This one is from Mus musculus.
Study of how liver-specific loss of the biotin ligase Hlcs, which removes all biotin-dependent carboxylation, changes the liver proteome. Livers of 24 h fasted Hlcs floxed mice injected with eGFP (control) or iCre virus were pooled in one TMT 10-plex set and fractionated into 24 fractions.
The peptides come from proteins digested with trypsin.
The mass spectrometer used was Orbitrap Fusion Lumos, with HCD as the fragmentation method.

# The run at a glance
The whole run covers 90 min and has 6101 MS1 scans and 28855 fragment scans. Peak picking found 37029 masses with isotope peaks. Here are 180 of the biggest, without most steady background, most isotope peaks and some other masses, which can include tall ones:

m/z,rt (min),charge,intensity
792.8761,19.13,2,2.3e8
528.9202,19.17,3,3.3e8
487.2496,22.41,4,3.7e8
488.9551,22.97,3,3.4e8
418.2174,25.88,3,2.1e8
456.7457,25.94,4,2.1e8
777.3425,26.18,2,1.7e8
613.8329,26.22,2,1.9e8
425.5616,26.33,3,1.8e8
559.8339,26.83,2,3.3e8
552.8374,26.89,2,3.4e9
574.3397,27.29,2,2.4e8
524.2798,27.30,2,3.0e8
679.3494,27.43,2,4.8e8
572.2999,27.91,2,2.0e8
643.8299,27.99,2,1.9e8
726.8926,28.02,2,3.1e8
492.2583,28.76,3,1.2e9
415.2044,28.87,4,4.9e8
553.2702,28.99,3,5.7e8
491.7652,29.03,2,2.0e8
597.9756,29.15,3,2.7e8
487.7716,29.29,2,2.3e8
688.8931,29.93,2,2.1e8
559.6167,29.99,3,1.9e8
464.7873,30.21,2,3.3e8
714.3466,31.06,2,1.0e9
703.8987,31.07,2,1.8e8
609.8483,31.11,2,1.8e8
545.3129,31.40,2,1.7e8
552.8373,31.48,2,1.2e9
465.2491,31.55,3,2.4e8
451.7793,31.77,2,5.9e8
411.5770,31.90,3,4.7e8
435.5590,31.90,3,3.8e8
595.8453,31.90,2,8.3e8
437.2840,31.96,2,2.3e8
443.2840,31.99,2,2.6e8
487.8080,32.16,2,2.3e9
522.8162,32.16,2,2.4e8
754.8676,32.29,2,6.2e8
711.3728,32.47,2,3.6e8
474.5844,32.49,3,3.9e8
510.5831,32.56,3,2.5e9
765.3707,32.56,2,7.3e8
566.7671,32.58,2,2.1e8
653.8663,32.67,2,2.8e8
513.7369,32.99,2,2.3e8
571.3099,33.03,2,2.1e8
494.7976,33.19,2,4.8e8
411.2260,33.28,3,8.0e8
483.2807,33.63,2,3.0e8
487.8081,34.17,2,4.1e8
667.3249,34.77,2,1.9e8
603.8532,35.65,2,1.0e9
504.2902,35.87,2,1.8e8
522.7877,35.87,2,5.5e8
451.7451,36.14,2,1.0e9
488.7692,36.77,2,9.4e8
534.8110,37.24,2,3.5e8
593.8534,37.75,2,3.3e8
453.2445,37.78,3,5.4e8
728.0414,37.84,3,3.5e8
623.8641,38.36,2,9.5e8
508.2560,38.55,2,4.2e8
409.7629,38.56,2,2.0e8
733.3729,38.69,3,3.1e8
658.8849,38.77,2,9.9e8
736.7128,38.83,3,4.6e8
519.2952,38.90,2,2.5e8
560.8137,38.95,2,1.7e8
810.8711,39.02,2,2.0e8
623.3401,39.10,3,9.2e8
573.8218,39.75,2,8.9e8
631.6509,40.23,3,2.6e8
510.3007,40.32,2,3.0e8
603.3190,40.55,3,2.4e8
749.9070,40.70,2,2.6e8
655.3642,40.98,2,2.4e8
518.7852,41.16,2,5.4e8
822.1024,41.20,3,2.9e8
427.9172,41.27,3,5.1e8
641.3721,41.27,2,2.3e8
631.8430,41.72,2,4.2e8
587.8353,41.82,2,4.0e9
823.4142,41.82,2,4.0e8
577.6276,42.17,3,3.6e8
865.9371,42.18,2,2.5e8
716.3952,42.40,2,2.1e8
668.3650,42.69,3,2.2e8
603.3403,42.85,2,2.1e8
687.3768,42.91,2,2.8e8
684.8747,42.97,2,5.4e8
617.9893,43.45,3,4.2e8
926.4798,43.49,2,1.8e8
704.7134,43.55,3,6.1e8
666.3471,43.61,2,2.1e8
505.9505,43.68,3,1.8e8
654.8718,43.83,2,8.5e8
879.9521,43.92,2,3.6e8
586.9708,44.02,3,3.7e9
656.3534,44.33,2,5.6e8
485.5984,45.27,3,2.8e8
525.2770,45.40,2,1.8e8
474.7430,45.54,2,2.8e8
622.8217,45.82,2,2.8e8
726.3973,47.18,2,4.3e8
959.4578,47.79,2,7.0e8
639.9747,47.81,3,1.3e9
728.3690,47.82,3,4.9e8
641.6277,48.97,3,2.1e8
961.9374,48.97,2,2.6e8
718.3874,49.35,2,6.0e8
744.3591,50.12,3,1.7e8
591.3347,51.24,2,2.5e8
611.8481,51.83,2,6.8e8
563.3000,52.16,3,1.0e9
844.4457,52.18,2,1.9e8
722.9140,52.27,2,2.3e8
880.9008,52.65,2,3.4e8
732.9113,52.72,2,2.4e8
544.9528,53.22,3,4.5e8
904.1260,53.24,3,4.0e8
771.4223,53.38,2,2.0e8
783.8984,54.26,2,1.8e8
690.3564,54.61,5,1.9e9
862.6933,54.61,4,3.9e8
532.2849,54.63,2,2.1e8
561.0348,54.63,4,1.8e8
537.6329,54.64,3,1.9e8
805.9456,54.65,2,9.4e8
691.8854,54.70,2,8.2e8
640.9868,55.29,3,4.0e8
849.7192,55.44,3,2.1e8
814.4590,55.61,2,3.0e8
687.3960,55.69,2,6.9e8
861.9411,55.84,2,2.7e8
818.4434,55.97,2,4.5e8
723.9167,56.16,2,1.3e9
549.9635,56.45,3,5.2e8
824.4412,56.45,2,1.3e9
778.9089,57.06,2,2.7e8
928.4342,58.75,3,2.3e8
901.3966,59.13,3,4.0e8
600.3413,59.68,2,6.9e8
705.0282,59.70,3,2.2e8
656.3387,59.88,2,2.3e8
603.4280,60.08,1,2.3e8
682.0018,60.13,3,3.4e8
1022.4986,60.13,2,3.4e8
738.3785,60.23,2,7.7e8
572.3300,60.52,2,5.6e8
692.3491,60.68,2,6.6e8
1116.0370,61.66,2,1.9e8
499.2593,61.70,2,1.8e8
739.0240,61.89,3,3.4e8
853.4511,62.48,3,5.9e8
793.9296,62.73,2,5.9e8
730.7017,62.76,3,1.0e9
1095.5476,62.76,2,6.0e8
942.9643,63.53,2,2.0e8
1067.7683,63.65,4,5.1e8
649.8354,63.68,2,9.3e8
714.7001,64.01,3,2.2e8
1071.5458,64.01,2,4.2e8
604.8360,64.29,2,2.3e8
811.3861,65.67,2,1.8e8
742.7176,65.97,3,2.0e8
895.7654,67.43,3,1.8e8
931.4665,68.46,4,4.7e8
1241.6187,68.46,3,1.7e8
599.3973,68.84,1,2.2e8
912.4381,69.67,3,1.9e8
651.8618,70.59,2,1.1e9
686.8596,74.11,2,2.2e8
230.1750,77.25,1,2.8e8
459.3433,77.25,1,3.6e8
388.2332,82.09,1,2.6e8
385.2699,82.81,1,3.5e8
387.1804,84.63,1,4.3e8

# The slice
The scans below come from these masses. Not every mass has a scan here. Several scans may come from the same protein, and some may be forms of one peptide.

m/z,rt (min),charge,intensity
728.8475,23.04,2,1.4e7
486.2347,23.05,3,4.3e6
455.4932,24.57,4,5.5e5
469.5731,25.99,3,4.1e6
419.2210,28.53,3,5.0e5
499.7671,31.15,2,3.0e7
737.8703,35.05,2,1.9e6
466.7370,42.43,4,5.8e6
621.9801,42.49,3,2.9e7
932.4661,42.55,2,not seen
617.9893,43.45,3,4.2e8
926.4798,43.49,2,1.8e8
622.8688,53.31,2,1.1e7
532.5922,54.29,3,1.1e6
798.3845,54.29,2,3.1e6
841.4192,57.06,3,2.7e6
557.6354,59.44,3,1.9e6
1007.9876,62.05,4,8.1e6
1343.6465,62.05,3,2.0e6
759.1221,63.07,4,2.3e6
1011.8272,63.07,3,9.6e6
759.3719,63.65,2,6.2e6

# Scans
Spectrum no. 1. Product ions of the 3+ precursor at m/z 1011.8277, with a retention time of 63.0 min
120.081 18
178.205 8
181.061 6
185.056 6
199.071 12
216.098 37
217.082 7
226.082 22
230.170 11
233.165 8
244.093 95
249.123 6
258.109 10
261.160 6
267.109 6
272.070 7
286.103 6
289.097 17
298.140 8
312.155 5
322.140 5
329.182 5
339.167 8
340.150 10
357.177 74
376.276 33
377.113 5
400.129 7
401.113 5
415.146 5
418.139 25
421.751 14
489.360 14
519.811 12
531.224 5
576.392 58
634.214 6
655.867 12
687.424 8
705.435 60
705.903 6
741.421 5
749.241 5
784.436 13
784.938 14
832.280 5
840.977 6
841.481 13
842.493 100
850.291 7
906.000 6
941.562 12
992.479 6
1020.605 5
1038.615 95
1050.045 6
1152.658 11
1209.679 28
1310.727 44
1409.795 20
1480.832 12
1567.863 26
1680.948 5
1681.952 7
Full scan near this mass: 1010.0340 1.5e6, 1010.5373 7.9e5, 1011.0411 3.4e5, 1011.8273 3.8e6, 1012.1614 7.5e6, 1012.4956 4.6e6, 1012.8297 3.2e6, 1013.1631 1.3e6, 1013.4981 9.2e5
Proposed peptide: NELFTDSEC(cam)QEISAVTGNPVHESLK(tmt) (99%)
From: Malonyl-CoA decarboxylase, mitochondrial (Mlycd, Q99J39)
Peak annotations: 376.276 -> y1 +K(tmt); 489.360 -> y2 +L; 576.392 -> y3 +S; 705.435 -> y4 +E; 842.493 -> y5 +H; 421.751 -> y5^2+; 941.562 -> y6 +V; 1038.615 -> y7 +P; 519.811 -> y7^2+; 1152.658 -> y8 +N; 1209.679 -> y9 +G; 1310.727 -> y10 +T; 655.867 -> y10^2+; 1409.795 -> y11 +V; 1480.832 -> y12 +A; 1567.863 -> y13 +S; 784.436 -> y13^2+; 1680.948 -> y14 +I; 840.977 -> y14^2+; 244.093 -> b2 +NE; 357.177 -> b3 +L; 687.424 -> y4-H2O; 1020.605 -> y7-H2O; 226.082 -> b2-H2O; 339.167 -> b3-H2O; 340.150 -> b3-NH3; 216.098 -> a2; 329.182 -> a3; 199.071 -> int. TD-H2O; 217.082 -> int. TD; 233.165 -> int. LF-CO; 249.123 -> int. FT; 258.109 -> int. QE; 261.160 -> int. LF; 267.109 -> int. HE; 289.097 -> int. C(cam)Q; 377.113 -> int. SEC(cam); 400.129 -> int. EC(cam)Q-H2O; 418.139 -> int. EC(cam)Q; 531.224 -> int. C(cam)QEI; 120.081 -> Imm-F; 230.170 -> whole tag; 784.938 -> y13^2+ isotope; 1681.952 -> y14 isotope

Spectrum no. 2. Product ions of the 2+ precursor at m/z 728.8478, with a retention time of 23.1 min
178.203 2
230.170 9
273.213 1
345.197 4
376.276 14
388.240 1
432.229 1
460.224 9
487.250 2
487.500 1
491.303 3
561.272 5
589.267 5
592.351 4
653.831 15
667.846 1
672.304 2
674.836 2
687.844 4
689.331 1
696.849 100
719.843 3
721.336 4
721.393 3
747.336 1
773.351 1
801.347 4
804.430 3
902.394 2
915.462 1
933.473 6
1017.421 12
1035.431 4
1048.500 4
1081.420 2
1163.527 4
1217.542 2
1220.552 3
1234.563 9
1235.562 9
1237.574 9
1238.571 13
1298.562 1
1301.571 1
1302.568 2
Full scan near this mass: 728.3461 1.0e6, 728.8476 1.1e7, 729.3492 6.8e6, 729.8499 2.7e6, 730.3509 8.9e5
Proposed peptide: (tmt)-DDEM(ox)ETDK(tmt) (99%)
From: Proteasome activator complex subunit 2 (Psme2, P97372)
Peak annotations: 376.276 -> y1 +K(tmt); 491.303 -> y2 +D; 592.351 -> y3 +T; 721.393 -> y4 +E; 345.197 -> b1 +(tmt)-D; 460.224 -> b2 +D; 589.267 -> b3 +E; 1081.420 -> b7; 804.430 -> y5-CH4SO; 933.473 -> y6-CH4SO; 1048.500 -> y7-CH4SO; 672.304 -> b4-CH4SO; 801.347 -> b5-CH4SO; 902.394 -> b6-CH4SO; 1017.421 -> b7-CH4SO; 432.229 -> a2; 561.272 -> a3; 696.849 -> p-CH4SO^2+; 719.843 -> p-H2O^2+; 230.170 -> whole tag

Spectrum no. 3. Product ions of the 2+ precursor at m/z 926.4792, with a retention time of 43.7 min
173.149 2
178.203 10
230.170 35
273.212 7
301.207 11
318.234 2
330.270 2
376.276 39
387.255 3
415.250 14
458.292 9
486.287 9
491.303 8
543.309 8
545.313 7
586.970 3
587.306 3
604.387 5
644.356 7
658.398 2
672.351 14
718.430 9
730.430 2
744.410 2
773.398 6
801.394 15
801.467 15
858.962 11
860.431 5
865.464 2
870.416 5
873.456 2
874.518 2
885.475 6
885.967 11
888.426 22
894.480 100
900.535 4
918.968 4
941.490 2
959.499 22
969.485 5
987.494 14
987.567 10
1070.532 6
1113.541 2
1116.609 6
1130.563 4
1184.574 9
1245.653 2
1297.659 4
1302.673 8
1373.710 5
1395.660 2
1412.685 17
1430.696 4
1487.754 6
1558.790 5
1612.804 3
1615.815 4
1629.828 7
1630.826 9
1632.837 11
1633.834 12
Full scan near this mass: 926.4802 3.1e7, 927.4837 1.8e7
Proposed peptide: (tmt)-ANAGEESVM(ox)NLDK(tmt) (99%)
From: Succinate dehydrogenase [ubiquinone] flavoprotein subunit, mitochondrial (Sdha, Q8K2B3)
Peak annotations: 376.276 -> y1 +K(tmt); 491.303 -> y2 +D; 604.387 -> y3 +L; 718.430 -> y4 +N; 865.464 -> y5 +M(ox); 301.207 -> b1 +(tmt)-A; 415.250 -> b2 +N; 486.287 -> b3 +A; 543.309 -> b4 +G; 672.351 -> b5 +E; 801.394 -> b6 +E; 888.426 -> b7 +S; 987.494 -> b8 +V; 801.467 -> y5-CH4SO; 900.535 -> y6-CH4SO; 987.567 -> y7-CH4SO; 1116.609 -> y8-CH4SO; 1245.653 -> y9-CH4SO; 1302.673 -> y10-CH4SO; 1373.710 -> y11-CH4SO; 1487.754 -> y12-CH4SO; 870.416 -> b7-H2O; 969.485 -> b8-H2O; 1070.532 -> b9-CH4SO; 1184.574 -> b10-CH4SO; 1297.659 -> b11-CH4SO; 1412.685 -> b12-CH4SO; 273.212 -> a1; 387.255 -> a2; 458.292 -> a3; 644.356 -> a5; 773.398 -> a6; 860.431 -> a7; 959.499 -> a8; 894.480 -> p-CH4SO^2+; 230.170 -> whole tag

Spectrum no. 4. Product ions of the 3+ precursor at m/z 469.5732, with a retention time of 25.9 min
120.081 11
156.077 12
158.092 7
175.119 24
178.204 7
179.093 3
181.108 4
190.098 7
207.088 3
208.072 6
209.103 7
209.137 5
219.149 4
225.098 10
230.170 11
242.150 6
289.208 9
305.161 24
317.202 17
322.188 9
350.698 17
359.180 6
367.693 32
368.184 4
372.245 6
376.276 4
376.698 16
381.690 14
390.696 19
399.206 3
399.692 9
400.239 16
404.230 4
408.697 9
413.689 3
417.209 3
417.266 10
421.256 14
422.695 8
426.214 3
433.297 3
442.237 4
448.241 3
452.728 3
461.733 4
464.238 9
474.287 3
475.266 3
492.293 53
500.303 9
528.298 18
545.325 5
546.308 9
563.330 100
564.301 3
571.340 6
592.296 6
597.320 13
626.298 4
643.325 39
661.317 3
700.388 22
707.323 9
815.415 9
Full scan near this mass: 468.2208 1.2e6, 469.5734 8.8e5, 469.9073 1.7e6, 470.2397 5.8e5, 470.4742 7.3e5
Proposed peptide: (tmt)-SM(ox)QN(deam)HAAVFR (99%)
From: Succinate dehydrogenase [ubiquinone] flavoprotein subunit, mitochondrial (Sdha, Q8K2B3)
Peak annotations: 175.119 -> y1 +R; 322.188 -> y2 +F; 421.256 -> y3 +V; 492.293 -> y4 +A; 563.330 -> y5 +A; 700.388 -> y6 +H; 350.698 -> y6^2+; 815.415 -> y7 +N(deam); 317.202 -> b1 +(tmt)-S; 464.238 -> b2 +M(ox); 592.296 -> b3 +Q; 707.323 -> b4 +N(deam); 422.695 -> b5^2+ +H; 158.092 -> y1-NH3; 305.161 -> y2-NH3; 404.230 -> y3-NH3; 475.266 -> y4-NH3; 546.308 -> y5-NH3; 400.239 -> b2-CH4SO; 528.298 -> b3-CH4SO; 643.325 -> b4-CH4SO; 413.689 -> b5-H2O^2+; 289.208 -> a1; 564.301 -> a3; 448.241 -> p-CH4SO^3+; 181.108 -> int. HA-CO; 209.103 -> int. HA; 242.150 -> int. AAV; 120.081 -> Imm-F; 230.170 -> whole tag

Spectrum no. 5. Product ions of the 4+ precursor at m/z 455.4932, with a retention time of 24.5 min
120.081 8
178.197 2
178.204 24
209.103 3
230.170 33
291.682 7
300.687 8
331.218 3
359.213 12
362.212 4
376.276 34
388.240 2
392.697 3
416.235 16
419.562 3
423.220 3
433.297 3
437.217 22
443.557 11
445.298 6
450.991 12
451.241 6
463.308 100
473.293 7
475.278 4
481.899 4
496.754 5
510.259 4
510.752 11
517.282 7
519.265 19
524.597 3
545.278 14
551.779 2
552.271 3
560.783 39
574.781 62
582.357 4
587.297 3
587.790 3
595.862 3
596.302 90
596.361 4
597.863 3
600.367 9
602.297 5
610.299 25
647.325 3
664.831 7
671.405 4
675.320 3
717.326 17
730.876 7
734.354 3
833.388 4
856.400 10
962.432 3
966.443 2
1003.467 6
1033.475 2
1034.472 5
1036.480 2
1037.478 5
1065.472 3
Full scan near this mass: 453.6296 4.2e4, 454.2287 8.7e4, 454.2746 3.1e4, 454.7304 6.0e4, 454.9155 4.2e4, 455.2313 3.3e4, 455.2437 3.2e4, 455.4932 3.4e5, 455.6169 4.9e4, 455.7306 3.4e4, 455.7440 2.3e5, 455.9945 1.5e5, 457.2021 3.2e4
Proposed peptide: (tmt)-EGEGDRFQAHSK(tmt) (99%)
From: Protein mono-ADP-ribosyltransferase PARP3 (Parp3, Q3ULW8)
Peak annotations: 376.276 -> y1 +K(tmt); 463.308 -> y2 +S; 600.367 -> y3 +H; 300.687 -> y3^2+; 671.405 -> y4 +A; 730.876 -> y11^2+; 359.213 -> b1 +(tmt)-E; 416.235 -> b2 +G; 545.278 -> b3 +E; 602.297 -> b4 +G; 717.326 -> b5 +D; 437.217 -> b6^2+ +R; 510.752 -> b7^2+ +F; 574.781 -> b8^2+ +Q; 610.299 -> b9^2+ +A; 481.899 -> b11^3+ +HS; 445.298 -> y2-H2O; 582.357 -> y3-H2O; 291.682 -> y3-H2O^2+; 856.400 -> b6-NH3; 1003.467 -> b7-NH3; 331.218 -> a1; 388.240 -> a2; 517.282 -> a3; 450.991 -> p-H2O^4+; 451.241 -> p-NH3^4+; 209.103 -> int. AH; 120.081 -> Imm-F; 230.170 -> whole tag

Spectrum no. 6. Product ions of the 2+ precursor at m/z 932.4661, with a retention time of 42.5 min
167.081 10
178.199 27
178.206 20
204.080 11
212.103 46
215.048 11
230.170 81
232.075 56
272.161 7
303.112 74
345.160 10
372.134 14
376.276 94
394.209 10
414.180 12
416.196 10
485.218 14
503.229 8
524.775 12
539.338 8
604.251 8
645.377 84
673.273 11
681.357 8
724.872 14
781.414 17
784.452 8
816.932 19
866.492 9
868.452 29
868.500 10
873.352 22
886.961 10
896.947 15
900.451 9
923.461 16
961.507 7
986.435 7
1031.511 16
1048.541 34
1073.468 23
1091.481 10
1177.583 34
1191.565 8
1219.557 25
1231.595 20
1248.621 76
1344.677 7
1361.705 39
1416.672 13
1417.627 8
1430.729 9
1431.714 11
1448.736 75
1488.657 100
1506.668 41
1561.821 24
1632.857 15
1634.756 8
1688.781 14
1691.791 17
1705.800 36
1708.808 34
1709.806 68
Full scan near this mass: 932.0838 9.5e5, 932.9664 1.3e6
Proposed peptide: AC(cam)ALSIAESC(cam)RPGDK(tmt) (99%)
From: Succinate dehydrogenase [ubiquinone] flavoprotein subunit, mitochondrial (Sdha, Q8K2B3)
Peak annotations: 376.276 -> y1 +K(tmt); 645.377 -> y4 +PGD; 961.507 -> y6 +C(cam)R; 1048.541 -> y7 +S; 524.775 -> y7^2+; 1177.583 -> y8 +E; 1248.621 -> y9 +A; 1361.705 -> y10 +I; 681.357 -> y10^2+; 1448.736 -> y11 +S; 724.872 -> y11^2+; 1561.821 -> y12 +L; 781.414 -> y12^2+; 1632.857 -> y13 +A; 816.932 -> y13^2+; 896.947 -> y14^2+ +C(cam); 232.075 -> b2 +AC(cam); 303.112 -> b3 +A; 416.196 -> b4 +L; 503.229 -> b5 +S; 1219.557 -> b11; 1488.657 -> b14 +PGD; 784.452 -> y5-NH3; 1031.511 -> y7-NH3; 1231.595 -> y9-NH3; 1344.677 -> y10-NH3; 1430.729 -> y11-H2O; 1431.714 -> y11-NH3; 485.218 -> b5-H2O; 204.080 -> a2; 1191.565 -> a11; 923.461 -> p-H2O^2+; 272.161 -> int. ALS; 345.160 -> int. C(cam)AL; 230.170 -> whole tag

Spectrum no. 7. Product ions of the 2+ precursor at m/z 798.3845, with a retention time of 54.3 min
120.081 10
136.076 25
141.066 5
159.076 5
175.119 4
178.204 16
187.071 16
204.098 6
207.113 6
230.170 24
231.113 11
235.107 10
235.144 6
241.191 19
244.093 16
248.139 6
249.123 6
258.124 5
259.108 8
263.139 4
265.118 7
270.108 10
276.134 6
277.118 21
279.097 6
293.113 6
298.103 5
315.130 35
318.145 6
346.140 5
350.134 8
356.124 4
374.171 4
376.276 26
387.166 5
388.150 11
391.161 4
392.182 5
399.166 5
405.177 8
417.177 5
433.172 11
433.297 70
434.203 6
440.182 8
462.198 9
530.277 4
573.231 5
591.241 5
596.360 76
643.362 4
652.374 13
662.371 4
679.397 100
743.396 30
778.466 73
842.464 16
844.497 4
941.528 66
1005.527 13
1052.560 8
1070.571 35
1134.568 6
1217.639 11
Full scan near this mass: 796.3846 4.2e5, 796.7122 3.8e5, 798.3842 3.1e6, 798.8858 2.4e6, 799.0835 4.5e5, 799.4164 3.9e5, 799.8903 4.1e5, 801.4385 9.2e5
Proposed peptide: ADQFEYVM(ox)YGK(tmt) (99%)
From: DNA-directed RNA polymerases I, II, and III subunit RPABC3 (Polr2h, Q923G2)
Peak annotations: 376.276 -> y1 +K(tmt); 433.297 -> y2 +G; 596.360 -> y3 +Y; 743.396 -> y4 +M(ox); 842.464 -> y5 +V; 1005.527 -> y6 +Y; 1134.568 -> y7 +E; 187.071 -> b2 +AD; 315.130 -> b3 +Q; 462.198 -> b4 +F; 591.241 -> b5 +E; 679.397 -> y4-CH4SO; 778.466 -> y5-CH4SO; 941.528 -> y6-CH4SO; 1070.571 -> y7-CH4SO; 1217.639 -> y8-CH4SO; 298.103 -> b3-NH3; 573.231 -> b5-H2O; 159.076 -> a2; 434.203 -> a4; 374.171 -> int. EYV-H2O; 387.166 -> int. QFE-H2O; 391.161 -> int. DQF; 392.182 -> int. EYV; 405.177 -> int. QFE; 440.182 -> int. FEY; 120.081 -> Imm-F; 136.076 -> Imm-Y; 230.170 -> whole tag

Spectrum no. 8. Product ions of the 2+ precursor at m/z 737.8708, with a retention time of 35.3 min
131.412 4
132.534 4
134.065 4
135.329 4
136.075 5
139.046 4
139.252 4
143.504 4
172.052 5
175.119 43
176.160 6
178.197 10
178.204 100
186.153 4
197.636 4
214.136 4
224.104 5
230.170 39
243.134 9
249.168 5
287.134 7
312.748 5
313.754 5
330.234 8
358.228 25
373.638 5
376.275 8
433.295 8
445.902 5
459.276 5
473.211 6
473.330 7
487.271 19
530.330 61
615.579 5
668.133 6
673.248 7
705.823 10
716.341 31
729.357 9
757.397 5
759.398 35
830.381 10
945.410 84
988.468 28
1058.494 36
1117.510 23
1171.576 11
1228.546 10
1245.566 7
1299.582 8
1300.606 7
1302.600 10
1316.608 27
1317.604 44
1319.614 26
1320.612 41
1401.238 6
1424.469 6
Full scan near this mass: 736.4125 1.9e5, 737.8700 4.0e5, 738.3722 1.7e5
Proposed peptide: (tmt)-QEGGDNDLIER (99%)
From: Adenylosuccinate lyase (Adsl, P54822)
Peak annotations: 175.119 -> y1 +R; 530.330 -> y4 +LIE; 759.398 -> y6 +ND; 988.468 -> y9 +GGD; 1117.510 -> y10 +E; 358.228 -> b1 +(tmt)-Q; 487.271 -> b2 +E; 716.341 -> b5 +GGD; 830.381 -> b6 +N; 945.410 -> b7 +D; 1058.494 -> b8 +L; 1171.576 -> b9 +I; 287.134 -> y2-NH3; 330.234 -> a1; 459.276 -> a2; 729.357 -> p-NH3^2+; 243.134 -> int. IE; 230.170 -> whole tag

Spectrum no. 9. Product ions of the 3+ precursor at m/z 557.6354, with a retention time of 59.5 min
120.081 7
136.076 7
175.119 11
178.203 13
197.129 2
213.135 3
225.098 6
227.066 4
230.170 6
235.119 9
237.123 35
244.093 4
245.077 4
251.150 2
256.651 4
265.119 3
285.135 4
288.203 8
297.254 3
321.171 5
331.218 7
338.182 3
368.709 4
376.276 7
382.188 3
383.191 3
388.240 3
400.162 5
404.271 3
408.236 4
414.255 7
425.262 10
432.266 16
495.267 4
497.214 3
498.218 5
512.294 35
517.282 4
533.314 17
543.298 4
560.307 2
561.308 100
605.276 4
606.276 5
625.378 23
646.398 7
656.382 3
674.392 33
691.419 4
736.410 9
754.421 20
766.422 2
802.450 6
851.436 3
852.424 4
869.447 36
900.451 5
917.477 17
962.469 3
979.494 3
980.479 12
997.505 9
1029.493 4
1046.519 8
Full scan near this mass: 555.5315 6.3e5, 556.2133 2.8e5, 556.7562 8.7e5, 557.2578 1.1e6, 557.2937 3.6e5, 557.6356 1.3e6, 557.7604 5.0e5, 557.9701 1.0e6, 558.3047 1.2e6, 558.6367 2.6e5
Proposed peptide: (tmt)-TTELQDELSHLR (99%)
From: Mitochondrial fission regulator 1-like (Mtfr1l, Q9CWE0)
Peak annotations: 175.119 -> y1 +R; 288.203 -> y2 +L; 425.262 -> y3 +H; 213.135 -> y3^2+; 512.294 -> y4 +S; 256.651 -> y4^2+; 625.378 -> y5 +L; 754.421 -> y6 +E; 869.447 -> y7 +D; 997.505 -> y8 +Q; 331.218 -> b1 +(tmt)-T; 432.266 -> b2 +T; 561.308 -> b3 +E; 674.392 -> b4 +L; 802.450 -> b5 +Q; 917.477 -> b6 +D; 1046.519 -> b7 +E; 408.236 -> y3-NH3; 495.267 -> y4-NH3; 736.410 -> y6-H2O; 368.709 -> y6-H2O^2+; 851.436 -> y7-H2O; 852.424 -> y7-NH3; 979.494 -> y8-H2O; 980.479 -> y8-NH3; 414.255 -> b2-H2O; 543.298 -> b3-H2O; 656.382 -> b4-H2O; 900.451 -> b6-NH3; 1029.493 -> b7-NH3; 404.271 -> a2; 533.314 -> a3; 646.398 -> a4; 225.098 -> int. SH; 227.066 -> int. DE-H2O; 244.093 -> int. QD; 245.077 -> int. DE; 251.150 -> int. HL; 338.182 -> int. LSH; 230.170 -> whole tag

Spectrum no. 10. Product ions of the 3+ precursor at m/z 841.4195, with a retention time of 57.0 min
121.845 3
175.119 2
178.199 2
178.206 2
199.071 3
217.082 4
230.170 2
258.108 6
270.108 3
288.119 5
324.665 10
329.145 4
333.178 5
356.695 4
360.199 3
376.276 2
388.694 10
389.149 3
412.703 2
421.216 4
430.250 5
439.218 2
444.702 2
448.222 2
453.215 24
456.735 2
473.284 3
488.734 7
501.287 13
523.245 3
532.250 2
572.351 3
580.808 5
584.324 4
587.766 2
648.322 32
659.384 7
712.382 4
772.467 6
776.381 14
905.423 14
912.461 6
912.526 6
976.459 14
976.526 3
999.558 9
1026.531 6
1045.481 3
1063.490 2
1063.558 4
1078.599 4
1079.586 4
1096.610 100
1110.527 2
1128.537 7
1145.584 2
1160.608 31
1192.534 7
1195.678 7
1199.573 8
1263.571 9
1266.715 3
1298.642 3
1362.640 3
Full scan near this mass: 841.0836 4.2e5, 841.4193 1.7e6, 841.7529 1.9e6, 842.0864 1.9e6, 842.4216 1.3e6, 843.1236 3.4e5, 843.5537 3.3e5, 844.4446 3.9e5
Proposed peptide: (tmt)-AEAM(ox)QEASEAVPSGM(ox)LSVLGQR (99%)
From: Malonyl-CoA-acyl carrier protein transacylase, mitochondrial (Mcat, Q8R3F5)
Peak annotations: 175.119 -> y1 +R; 360.199 -> y3 +GQ; 473.284 -> y4 +L; 572.351 -> y5 +V; 659.384 -> y6 +S; 772.467 -> y7 +L; 976.526 -> y9 +GM(ox); 1063.558 -> y10 +S; 1160.608 -> y11 +P; 580.808 -> y11^2+; 430.250 -> b2 +(tmt)-AE; 501.287 -> b3 +A; 648.322 -> b4 +M(ox); 776.381 -> b5 +Q; 905.423 -> b6 +E; 976.459 -> b7 +A; 1063.490 -> b8 +S; 1192.534 -> b9 +E; 1263.571 -> b10 +A; 1362.640 -> b11 +V; 912.526 -> y9-CH4SO; 999.558 -> y10-CH4SO; 1096.610 -> y11-CH4SO; 1195.678 -> y12-CH4SO; 1266.715 -> y13-CH4SO; 584.324 -> b4-CH4SO; 712.382 -> b5-CH4SO; 912.461 -> b7-CH4SO; 1045.481 -> b8-H2O; 1128.537 -> b9-CH4SO; 1199.573 -> b10-CH4SO; 1298.642 -> b11-CH4SO; 270.108 -> int. EAS-H2O; 288.119 -> int. EAS; 329.145 -> int. QEA; 389.149 -> int. PSGM(ox); 230.170 -> whole tag

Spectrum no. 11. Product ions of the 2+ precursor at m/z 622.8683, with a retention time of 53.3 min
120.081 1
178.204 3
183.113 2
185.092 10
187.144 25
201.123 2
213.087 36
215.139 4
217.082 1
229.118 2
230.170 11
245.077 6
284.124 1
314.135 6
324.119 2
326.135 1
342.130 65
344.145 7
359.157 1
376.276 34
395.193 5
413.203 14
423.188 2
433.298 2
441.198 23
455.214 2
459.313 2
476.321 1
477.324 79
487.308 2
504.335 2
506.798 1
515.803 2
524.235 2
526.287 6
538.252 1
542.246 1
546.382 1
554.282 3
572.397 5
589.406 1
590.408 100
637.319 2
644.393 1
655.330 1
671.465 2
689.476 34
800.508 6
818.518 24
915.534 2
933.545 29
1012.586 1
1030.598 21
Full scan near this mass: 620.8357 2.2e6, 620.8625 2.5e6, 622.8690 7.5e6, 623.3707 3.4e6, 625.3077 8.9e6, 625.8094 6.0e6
Proposed peptide: TLPDEVLTK(tmt) (99%)
From: Apoptosis inhibitor 5 (Api5, O35841)
Peak annotations: 376.276 -> y1 +K(tmt); 477.324 -> y2 +T; 590.408 -> y3 +L; 689.476 -> y4 +V; 818.518 -> y5 +E; 933.545 -> y6 +D; 1030.598 -> y7 +P; 515.803 -> y7^2+; 215.139 -> b2 +TL; 655.330 -> b6; 459.313 -> y2-H2O; 572.397 -> y3-H2O; 671.465 -> y4-H2O; 800.508 -> y5-H2O; 915.534 -> y6-H2O; 1012.586 -> y7-H2O; 506.798 -> y7-H2O^2+; 538.252 -> b5-H2O; 637.319 -> b6-H2O; 187.144 -> a2; 185.092 -> int. PD-CO; 201.123 -> int. EV-CO; 213.087 -> int. PD; 217.082 -> int. DE-CO; 229.118 -> int. EV; 245.077 -> int. DE; 324.119 -> int. PDE-H2O; 326.135 -> int. DEV-H2O; 342.130 -> int. PDE; 344.145 -> int. DEV; 441.198 -> int. PDEV; 455.214 -> int. LPDE; 554.282 -> int. PDEVL; 230.170 -> whole tag

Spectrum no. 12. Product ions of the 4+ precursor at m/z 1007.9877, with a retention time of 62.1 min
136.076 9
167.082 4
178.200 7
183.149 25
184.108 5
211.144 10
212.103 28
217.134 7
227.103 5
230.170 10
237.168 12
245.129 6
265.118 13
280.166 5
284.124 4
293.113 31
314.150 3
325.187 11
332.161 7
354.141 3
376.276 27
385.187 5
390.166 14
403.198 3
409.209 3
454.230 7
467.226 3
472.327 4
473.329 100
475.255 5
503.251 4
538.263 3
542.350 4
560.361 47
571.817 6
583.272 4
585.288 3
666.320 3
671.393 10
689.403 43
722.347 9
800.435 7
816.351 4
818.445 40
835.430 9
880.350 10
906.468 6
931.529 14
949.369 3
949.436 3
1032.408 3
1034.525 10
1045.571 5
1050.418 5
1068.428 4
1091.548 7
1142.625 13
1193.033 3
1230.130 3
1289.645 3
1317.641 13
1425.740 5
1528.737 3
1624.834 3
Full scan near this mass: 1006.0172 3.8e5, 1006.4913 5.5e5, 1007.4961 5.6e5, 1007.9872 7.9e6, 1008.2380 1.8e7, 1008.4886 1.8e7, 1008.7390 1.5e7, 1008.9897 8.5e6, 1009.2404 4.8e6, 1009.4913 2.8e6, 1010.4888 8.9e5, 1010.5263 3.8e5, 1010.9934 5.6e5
Proposed peptide: YEPIPFSASM(ox)NESTPTGITDHIAQGPEPNLEESPK(tmt) (85%)
From: OCIA domain-containing protein 1 (Ociad1, Q9CRD0)
Peak annotations: 376.276 -> y1 +K(tmt); 473.329 -> y2 +P; 237.168 -> y2^2+; 560.361 -> y3 +S; 689.403 -> y4 +E; 818.445 -> y5 +E; 931.529 -> y6 +L; 1045.571 -> y7 +N; 1142.625 -> y8 +P; 571.817 -> y8^2+; 1425.740 -> y11 +GPE; 1624.834 -> y13 +AQ; 1230.130 -> y21^2+; 293.113 -> b2 +YE; 390.166 -> b3 +P; 503.251 -> b4 +I; 542.350 -> y3-H2O; 671.393 -> y4-H2O; 800.435 -> y5-H2O; 265.118 -> a2; 475.255 -> a4; 183.149 -> int. PI-CO; 184.108 -> int. PN-CO; 211.144 -> int. PI; 212.103 -> int. PN; 217.134 -> int. PF-CO; 227.103 -> int. EP; 245.129 -> int. PF; 284.124 -> int. GPE; 314.150 -> int. PFS-H2O; 325.187 -> int. PNL; 332.161 -> int. PFS; 354.141 -> int. TDH; 403.198 -> int. PFSA; 454.230 -> int. EPNL; 467.226 -> int. ITDH; 583.272 -> int. PNLEE; 585.288 -> int. PTGITD; 136.076 -> Imm-Y; 230.170 -> whole tag

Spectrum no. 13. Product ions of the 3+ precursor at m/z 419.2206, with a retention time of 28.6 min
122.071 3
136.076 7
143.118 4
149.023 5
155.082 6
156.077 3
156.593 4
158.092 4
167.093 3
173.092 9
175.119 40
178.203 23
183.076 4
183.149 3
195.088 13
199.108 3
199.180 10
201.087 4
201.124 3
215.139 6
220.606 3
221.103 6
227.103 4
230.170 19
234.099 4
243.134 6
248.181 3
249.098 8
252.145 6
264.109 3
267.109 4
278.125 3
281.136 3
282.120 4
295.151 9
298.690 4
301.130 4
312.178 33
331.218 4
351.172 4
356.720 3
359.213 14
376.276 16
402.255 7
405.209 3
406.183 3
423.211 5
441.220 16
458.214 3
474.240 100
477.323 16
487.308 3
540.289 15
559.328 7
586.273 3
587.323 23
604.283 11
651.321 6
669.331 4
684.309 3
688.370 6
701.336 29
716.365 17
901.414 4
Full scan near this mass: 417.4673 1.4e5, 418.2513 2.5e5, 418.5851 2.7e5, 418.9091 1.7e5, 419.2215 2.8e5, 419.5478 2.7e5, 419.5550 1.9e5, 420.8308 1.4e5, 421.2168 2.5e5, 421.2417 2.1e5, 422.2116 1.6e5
Proposed peptide: (tmt)-EDLEVEHR (99%)
From: A-kinase anchor protein 9 (Akap9, Q70FJ1)
Peak annotations: 175.119 -> y1 +R; 312.178 -> y2 +H; 156.593 -> y2^2+; 441.220 -> y3 +E; 540.289 -> y4 +V; 669.331 -> y5 +E; 359.213 -> b1 +(tmt)-E; 474.240 -> b2 +D; 587.323 -> b3 +L; 716.365 -> b4 +E; 158.092 -> y1-NH3; 295.151 -> y2-NH3; 423.211 -> y3-H2O; 651.321 -> y5-H2O; 331.218 -> a1; 559.328 -> a3; 688.370 -> a4; 215.139 -> int. LE-CO; 243.134 -> int. LE; 249.098 -> int. EH-H2O; 267.109 -> int. EH; 230.170 -> whole tag

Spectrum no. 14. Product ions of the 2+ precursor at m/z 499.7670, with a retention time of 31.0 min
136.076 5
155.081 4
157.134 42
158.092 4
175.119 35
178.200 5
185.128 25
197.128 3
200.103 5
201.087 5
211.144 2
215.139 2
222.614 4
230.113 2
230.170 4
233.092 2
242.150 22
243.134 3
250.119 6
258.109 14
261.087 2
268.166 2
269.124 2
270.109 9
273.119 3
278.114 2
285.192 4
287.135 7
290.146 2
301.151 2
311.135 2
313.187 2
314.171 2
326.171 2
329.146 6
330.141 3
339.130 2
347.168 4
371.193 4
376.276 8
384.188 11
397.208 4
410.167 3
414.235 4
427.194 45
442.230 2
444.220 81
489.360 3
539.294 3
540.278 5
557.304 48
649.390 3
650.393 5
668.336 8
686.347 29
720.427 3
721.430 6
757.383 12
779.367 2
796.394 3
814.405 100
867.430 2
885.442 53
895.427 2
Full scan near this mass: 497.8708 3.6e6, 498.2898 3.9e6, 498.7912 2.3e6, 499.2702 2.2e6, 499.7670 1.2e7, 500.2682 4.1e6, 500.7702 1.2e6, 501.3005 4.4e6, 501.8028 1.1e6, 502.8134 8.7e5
Proposed peptide: LAGAELPGDR (99%)
From: Steryl-sulfatase (Sts, P50427)
Peak annotations: 175.119 -> y1 +R; 290.146 -> y2 +D; 347.168 -> y3 +G; 444.220 -> y4 +P; 557.304 -> y5 +L; 686.347 -> y6 +E; 757.383 -> y7 +A; 814.405 -> y8 +G; 885.442 -> y9 +A; 185.128 -> b2 +LA; 242.150 -> b3 +G; 313.187 -> b4 +A; 442.230 -> b5 +E; 158.092 -> y1-NH3; 273.119 -> y2-NH3; 330.141 -> y3-NH3; 427.194 -> y4-NH3; 539.294 -> y5-H2O; 540.278 -> y5-NH3; 668.336 -> y6-H2O; 796.394 -> y8-H2O; 867.430 -> y9-H2O; 157.134 -> a2; 285.192 -> a4; 414.235 -> a5; 155.081 -> int. PG; 200.103 -> int. AGA; 201.087 -> int. AE; 211.144 -> int. LP; 215.139 -> int. EL-CO; 243.134 -> int. EL; 258.109 -> int. GAE; 268.166 -> int. LPG; 270.109 -> int. PGD; 314.171 -> int. AEL; 329.146 -> int. AGAE; 371.193 -> int. GAEL; 397.208 -> int. ELPG

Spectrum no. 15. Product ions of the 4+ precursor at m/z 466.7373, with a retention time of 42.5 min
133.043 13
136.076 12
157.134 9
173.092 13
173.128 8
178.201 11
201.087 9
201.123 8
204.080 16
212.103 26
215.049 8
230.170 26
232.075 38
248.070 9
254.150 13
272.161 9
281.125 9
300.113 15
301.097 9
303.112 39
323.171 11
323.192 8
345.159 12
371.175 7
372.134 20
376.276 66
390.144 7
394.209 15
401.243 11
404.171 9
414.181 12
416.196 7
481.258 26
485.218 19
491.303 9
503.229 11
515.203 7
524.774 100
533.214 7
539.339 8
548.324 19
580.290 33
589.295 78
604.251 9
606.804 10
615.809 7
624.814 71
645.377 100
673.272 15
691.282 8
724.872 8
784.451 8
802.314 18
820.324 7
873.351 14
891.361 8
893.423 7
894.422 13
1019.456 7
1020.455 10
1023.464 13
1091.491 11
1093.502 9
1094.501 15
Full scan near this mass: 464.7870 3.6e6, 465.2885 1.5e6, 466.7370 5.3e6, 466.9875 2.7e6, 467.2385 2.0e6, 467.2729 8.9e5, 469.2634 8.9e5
The same neutral mass as scan 6, in a different charge state and at about the same time. Shared peaks include that scan's b2, b3, b4, b5, y1, y4, y7^2+ and y11^2+.
Proposed peptide: AC(cam)ALSIAESC(cam)RPGDK(tmt) (99%)
From: Succinate dehydrogenase [ubiquinone] flavoprotein subunit, mitochondrial (Sdha, Q8K2B3)
Peak annotations: 376.276 -> y1 +K(tmt); 491.303 -> y2 +D; 548.324 -> y3 +G; 645.377 -> y4 +P; 323.192 -> y4^2+; 401.243 -> y5^2+ +R; 481.258 -> y6^2+ +C(cam); 524.774 -> y7^2+ +S; 589.295 -> y8^2+ +E; 624.814 -> y9^2+ +A; 724.872 -> y11^2+ +SI; 232.075 -> b2 +AC(cam); 303.112 -> b3 +A; 416.196 -> b4 +L; 503.229 -> b5 +S; 784.451 -> y5-NH3; 580.290 -> y8-H2O^2+; 615.809 -> y9-H2O^2+; 485.218 -> b5-H2O; 204.080 -> a2; 173.092 -> int. AE-CO; 173.128 -> int. LS-CO; 201.087 -> int. AE; 201.123 -> int. LS; 248.070 -> int. SC(cam); 254.150 -> int. ALS-H2O; 272.161 -> int. ALS; 345.159 -> int. C(cam)AL; 404.171 -> int. SC(cam)R; 533.214 -> int. ESC(cam)R; 133.043 -> Imm-C(cam); 230.170 -> whole tag

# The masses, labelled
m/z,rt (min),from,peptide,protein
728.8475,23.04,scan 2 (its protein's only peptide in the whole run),(tmt)-DDEM(ox)ETDK(tmt),Psme2 (rests on one peptide)
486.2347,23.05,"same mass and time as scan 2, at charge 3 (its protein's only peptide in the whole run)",(tmt)-DDEM(ox)ETDK(tmt),Psme2 (rests on one peptide)
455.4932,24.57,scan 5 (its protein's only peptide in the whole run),(tmt)-EGEGDRFQAHSK(tmt),Parp3 (rests on one peptide)
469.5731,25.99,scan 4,(tmt)-SM(ox)QN(deam)HAAVFR,Sdha
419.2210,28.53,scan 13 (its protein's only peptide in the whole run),(tmt)-EDLEVEHR,Akap9 (rests on one peptide)
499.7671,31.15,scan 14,LAGAELPGDR,Sts
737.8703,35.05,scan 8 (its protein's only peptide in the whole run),(tmt)-QEGGDNDLIER,Adsl (rests on one peptide)
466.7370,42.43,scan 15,AC(cam)ALSIAESC(cam)RPGDK(tmt),Sdha
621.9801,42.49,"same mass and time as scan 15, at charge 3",AC(cam)ALSIAESC(cam)RPGDK(tmt),Sdha
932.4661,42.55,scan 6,AC(cam)ALSIAESC(cam)RPGDK(tmt),Sdha
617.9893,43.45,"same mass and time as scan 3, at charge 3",(tmt)-ANAGEESVM(ox)NLDK(tmt),Sdha
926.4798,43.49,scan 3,(tmt)-ANAGEESVM(ox)NLDK(tmt),Sdha
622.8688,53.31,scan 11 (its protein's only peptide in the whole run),TLPDEVLTK(tmt),Api5 (rests on one peptide)
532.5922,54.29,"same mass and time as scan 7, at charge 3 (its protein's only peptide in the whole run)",ADQFEYVM(ox)YGK(tmt),Polr2h (rests on one peptide)
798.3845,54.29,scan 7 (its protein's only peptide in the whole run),ADQFEYVM(ox)YGK(tmt),Polr2h (rests on one peptide)
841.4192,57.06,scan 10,(tmt)-AEAM(ox)QEASEAVPSGM(ox)LSVLGQR,Mcat
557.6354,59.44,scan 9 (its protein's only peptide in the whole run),(tmt)-TTELQDELSHLR,Mtfr1l (rests on one peptide)
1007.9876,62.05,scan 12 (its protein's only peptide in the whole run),YEPIPFSASM(ox)NESTPTGITDHIAQGPEPNLEESPK(tmt),Ociad1 (rests on one peptide)
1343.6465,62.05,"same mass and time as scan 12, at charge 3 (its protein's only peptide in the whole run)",YEPIPFSASM(ox)NESTPTGITDHIAQGPEPNLEESPK(tmt),Ociad1 (rests on one peptide)
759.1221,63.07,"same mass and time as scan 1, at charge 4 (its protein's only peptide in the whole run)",NELFTDSEC(cam)QEISAVTGNPVHESLK(tmt),Mlycd (rests on one peptide)
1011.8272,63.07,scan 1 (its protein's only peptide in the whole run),NELFTDSEC(cam)QEISAVTGNPVHESLK(tmt),Mlycd (rests on one peptide)
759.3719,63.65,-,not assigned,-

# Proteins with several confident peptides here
- Scans 3, 4, 6 and 15: 3 peptides of Succinate dehydrogenase [ubiquinone] flavoprotein subunit, mitochondrial (Sdha, Q8K2B3). These scans cover residues 466-480, 486-498 and 518-527 of its 664 residues.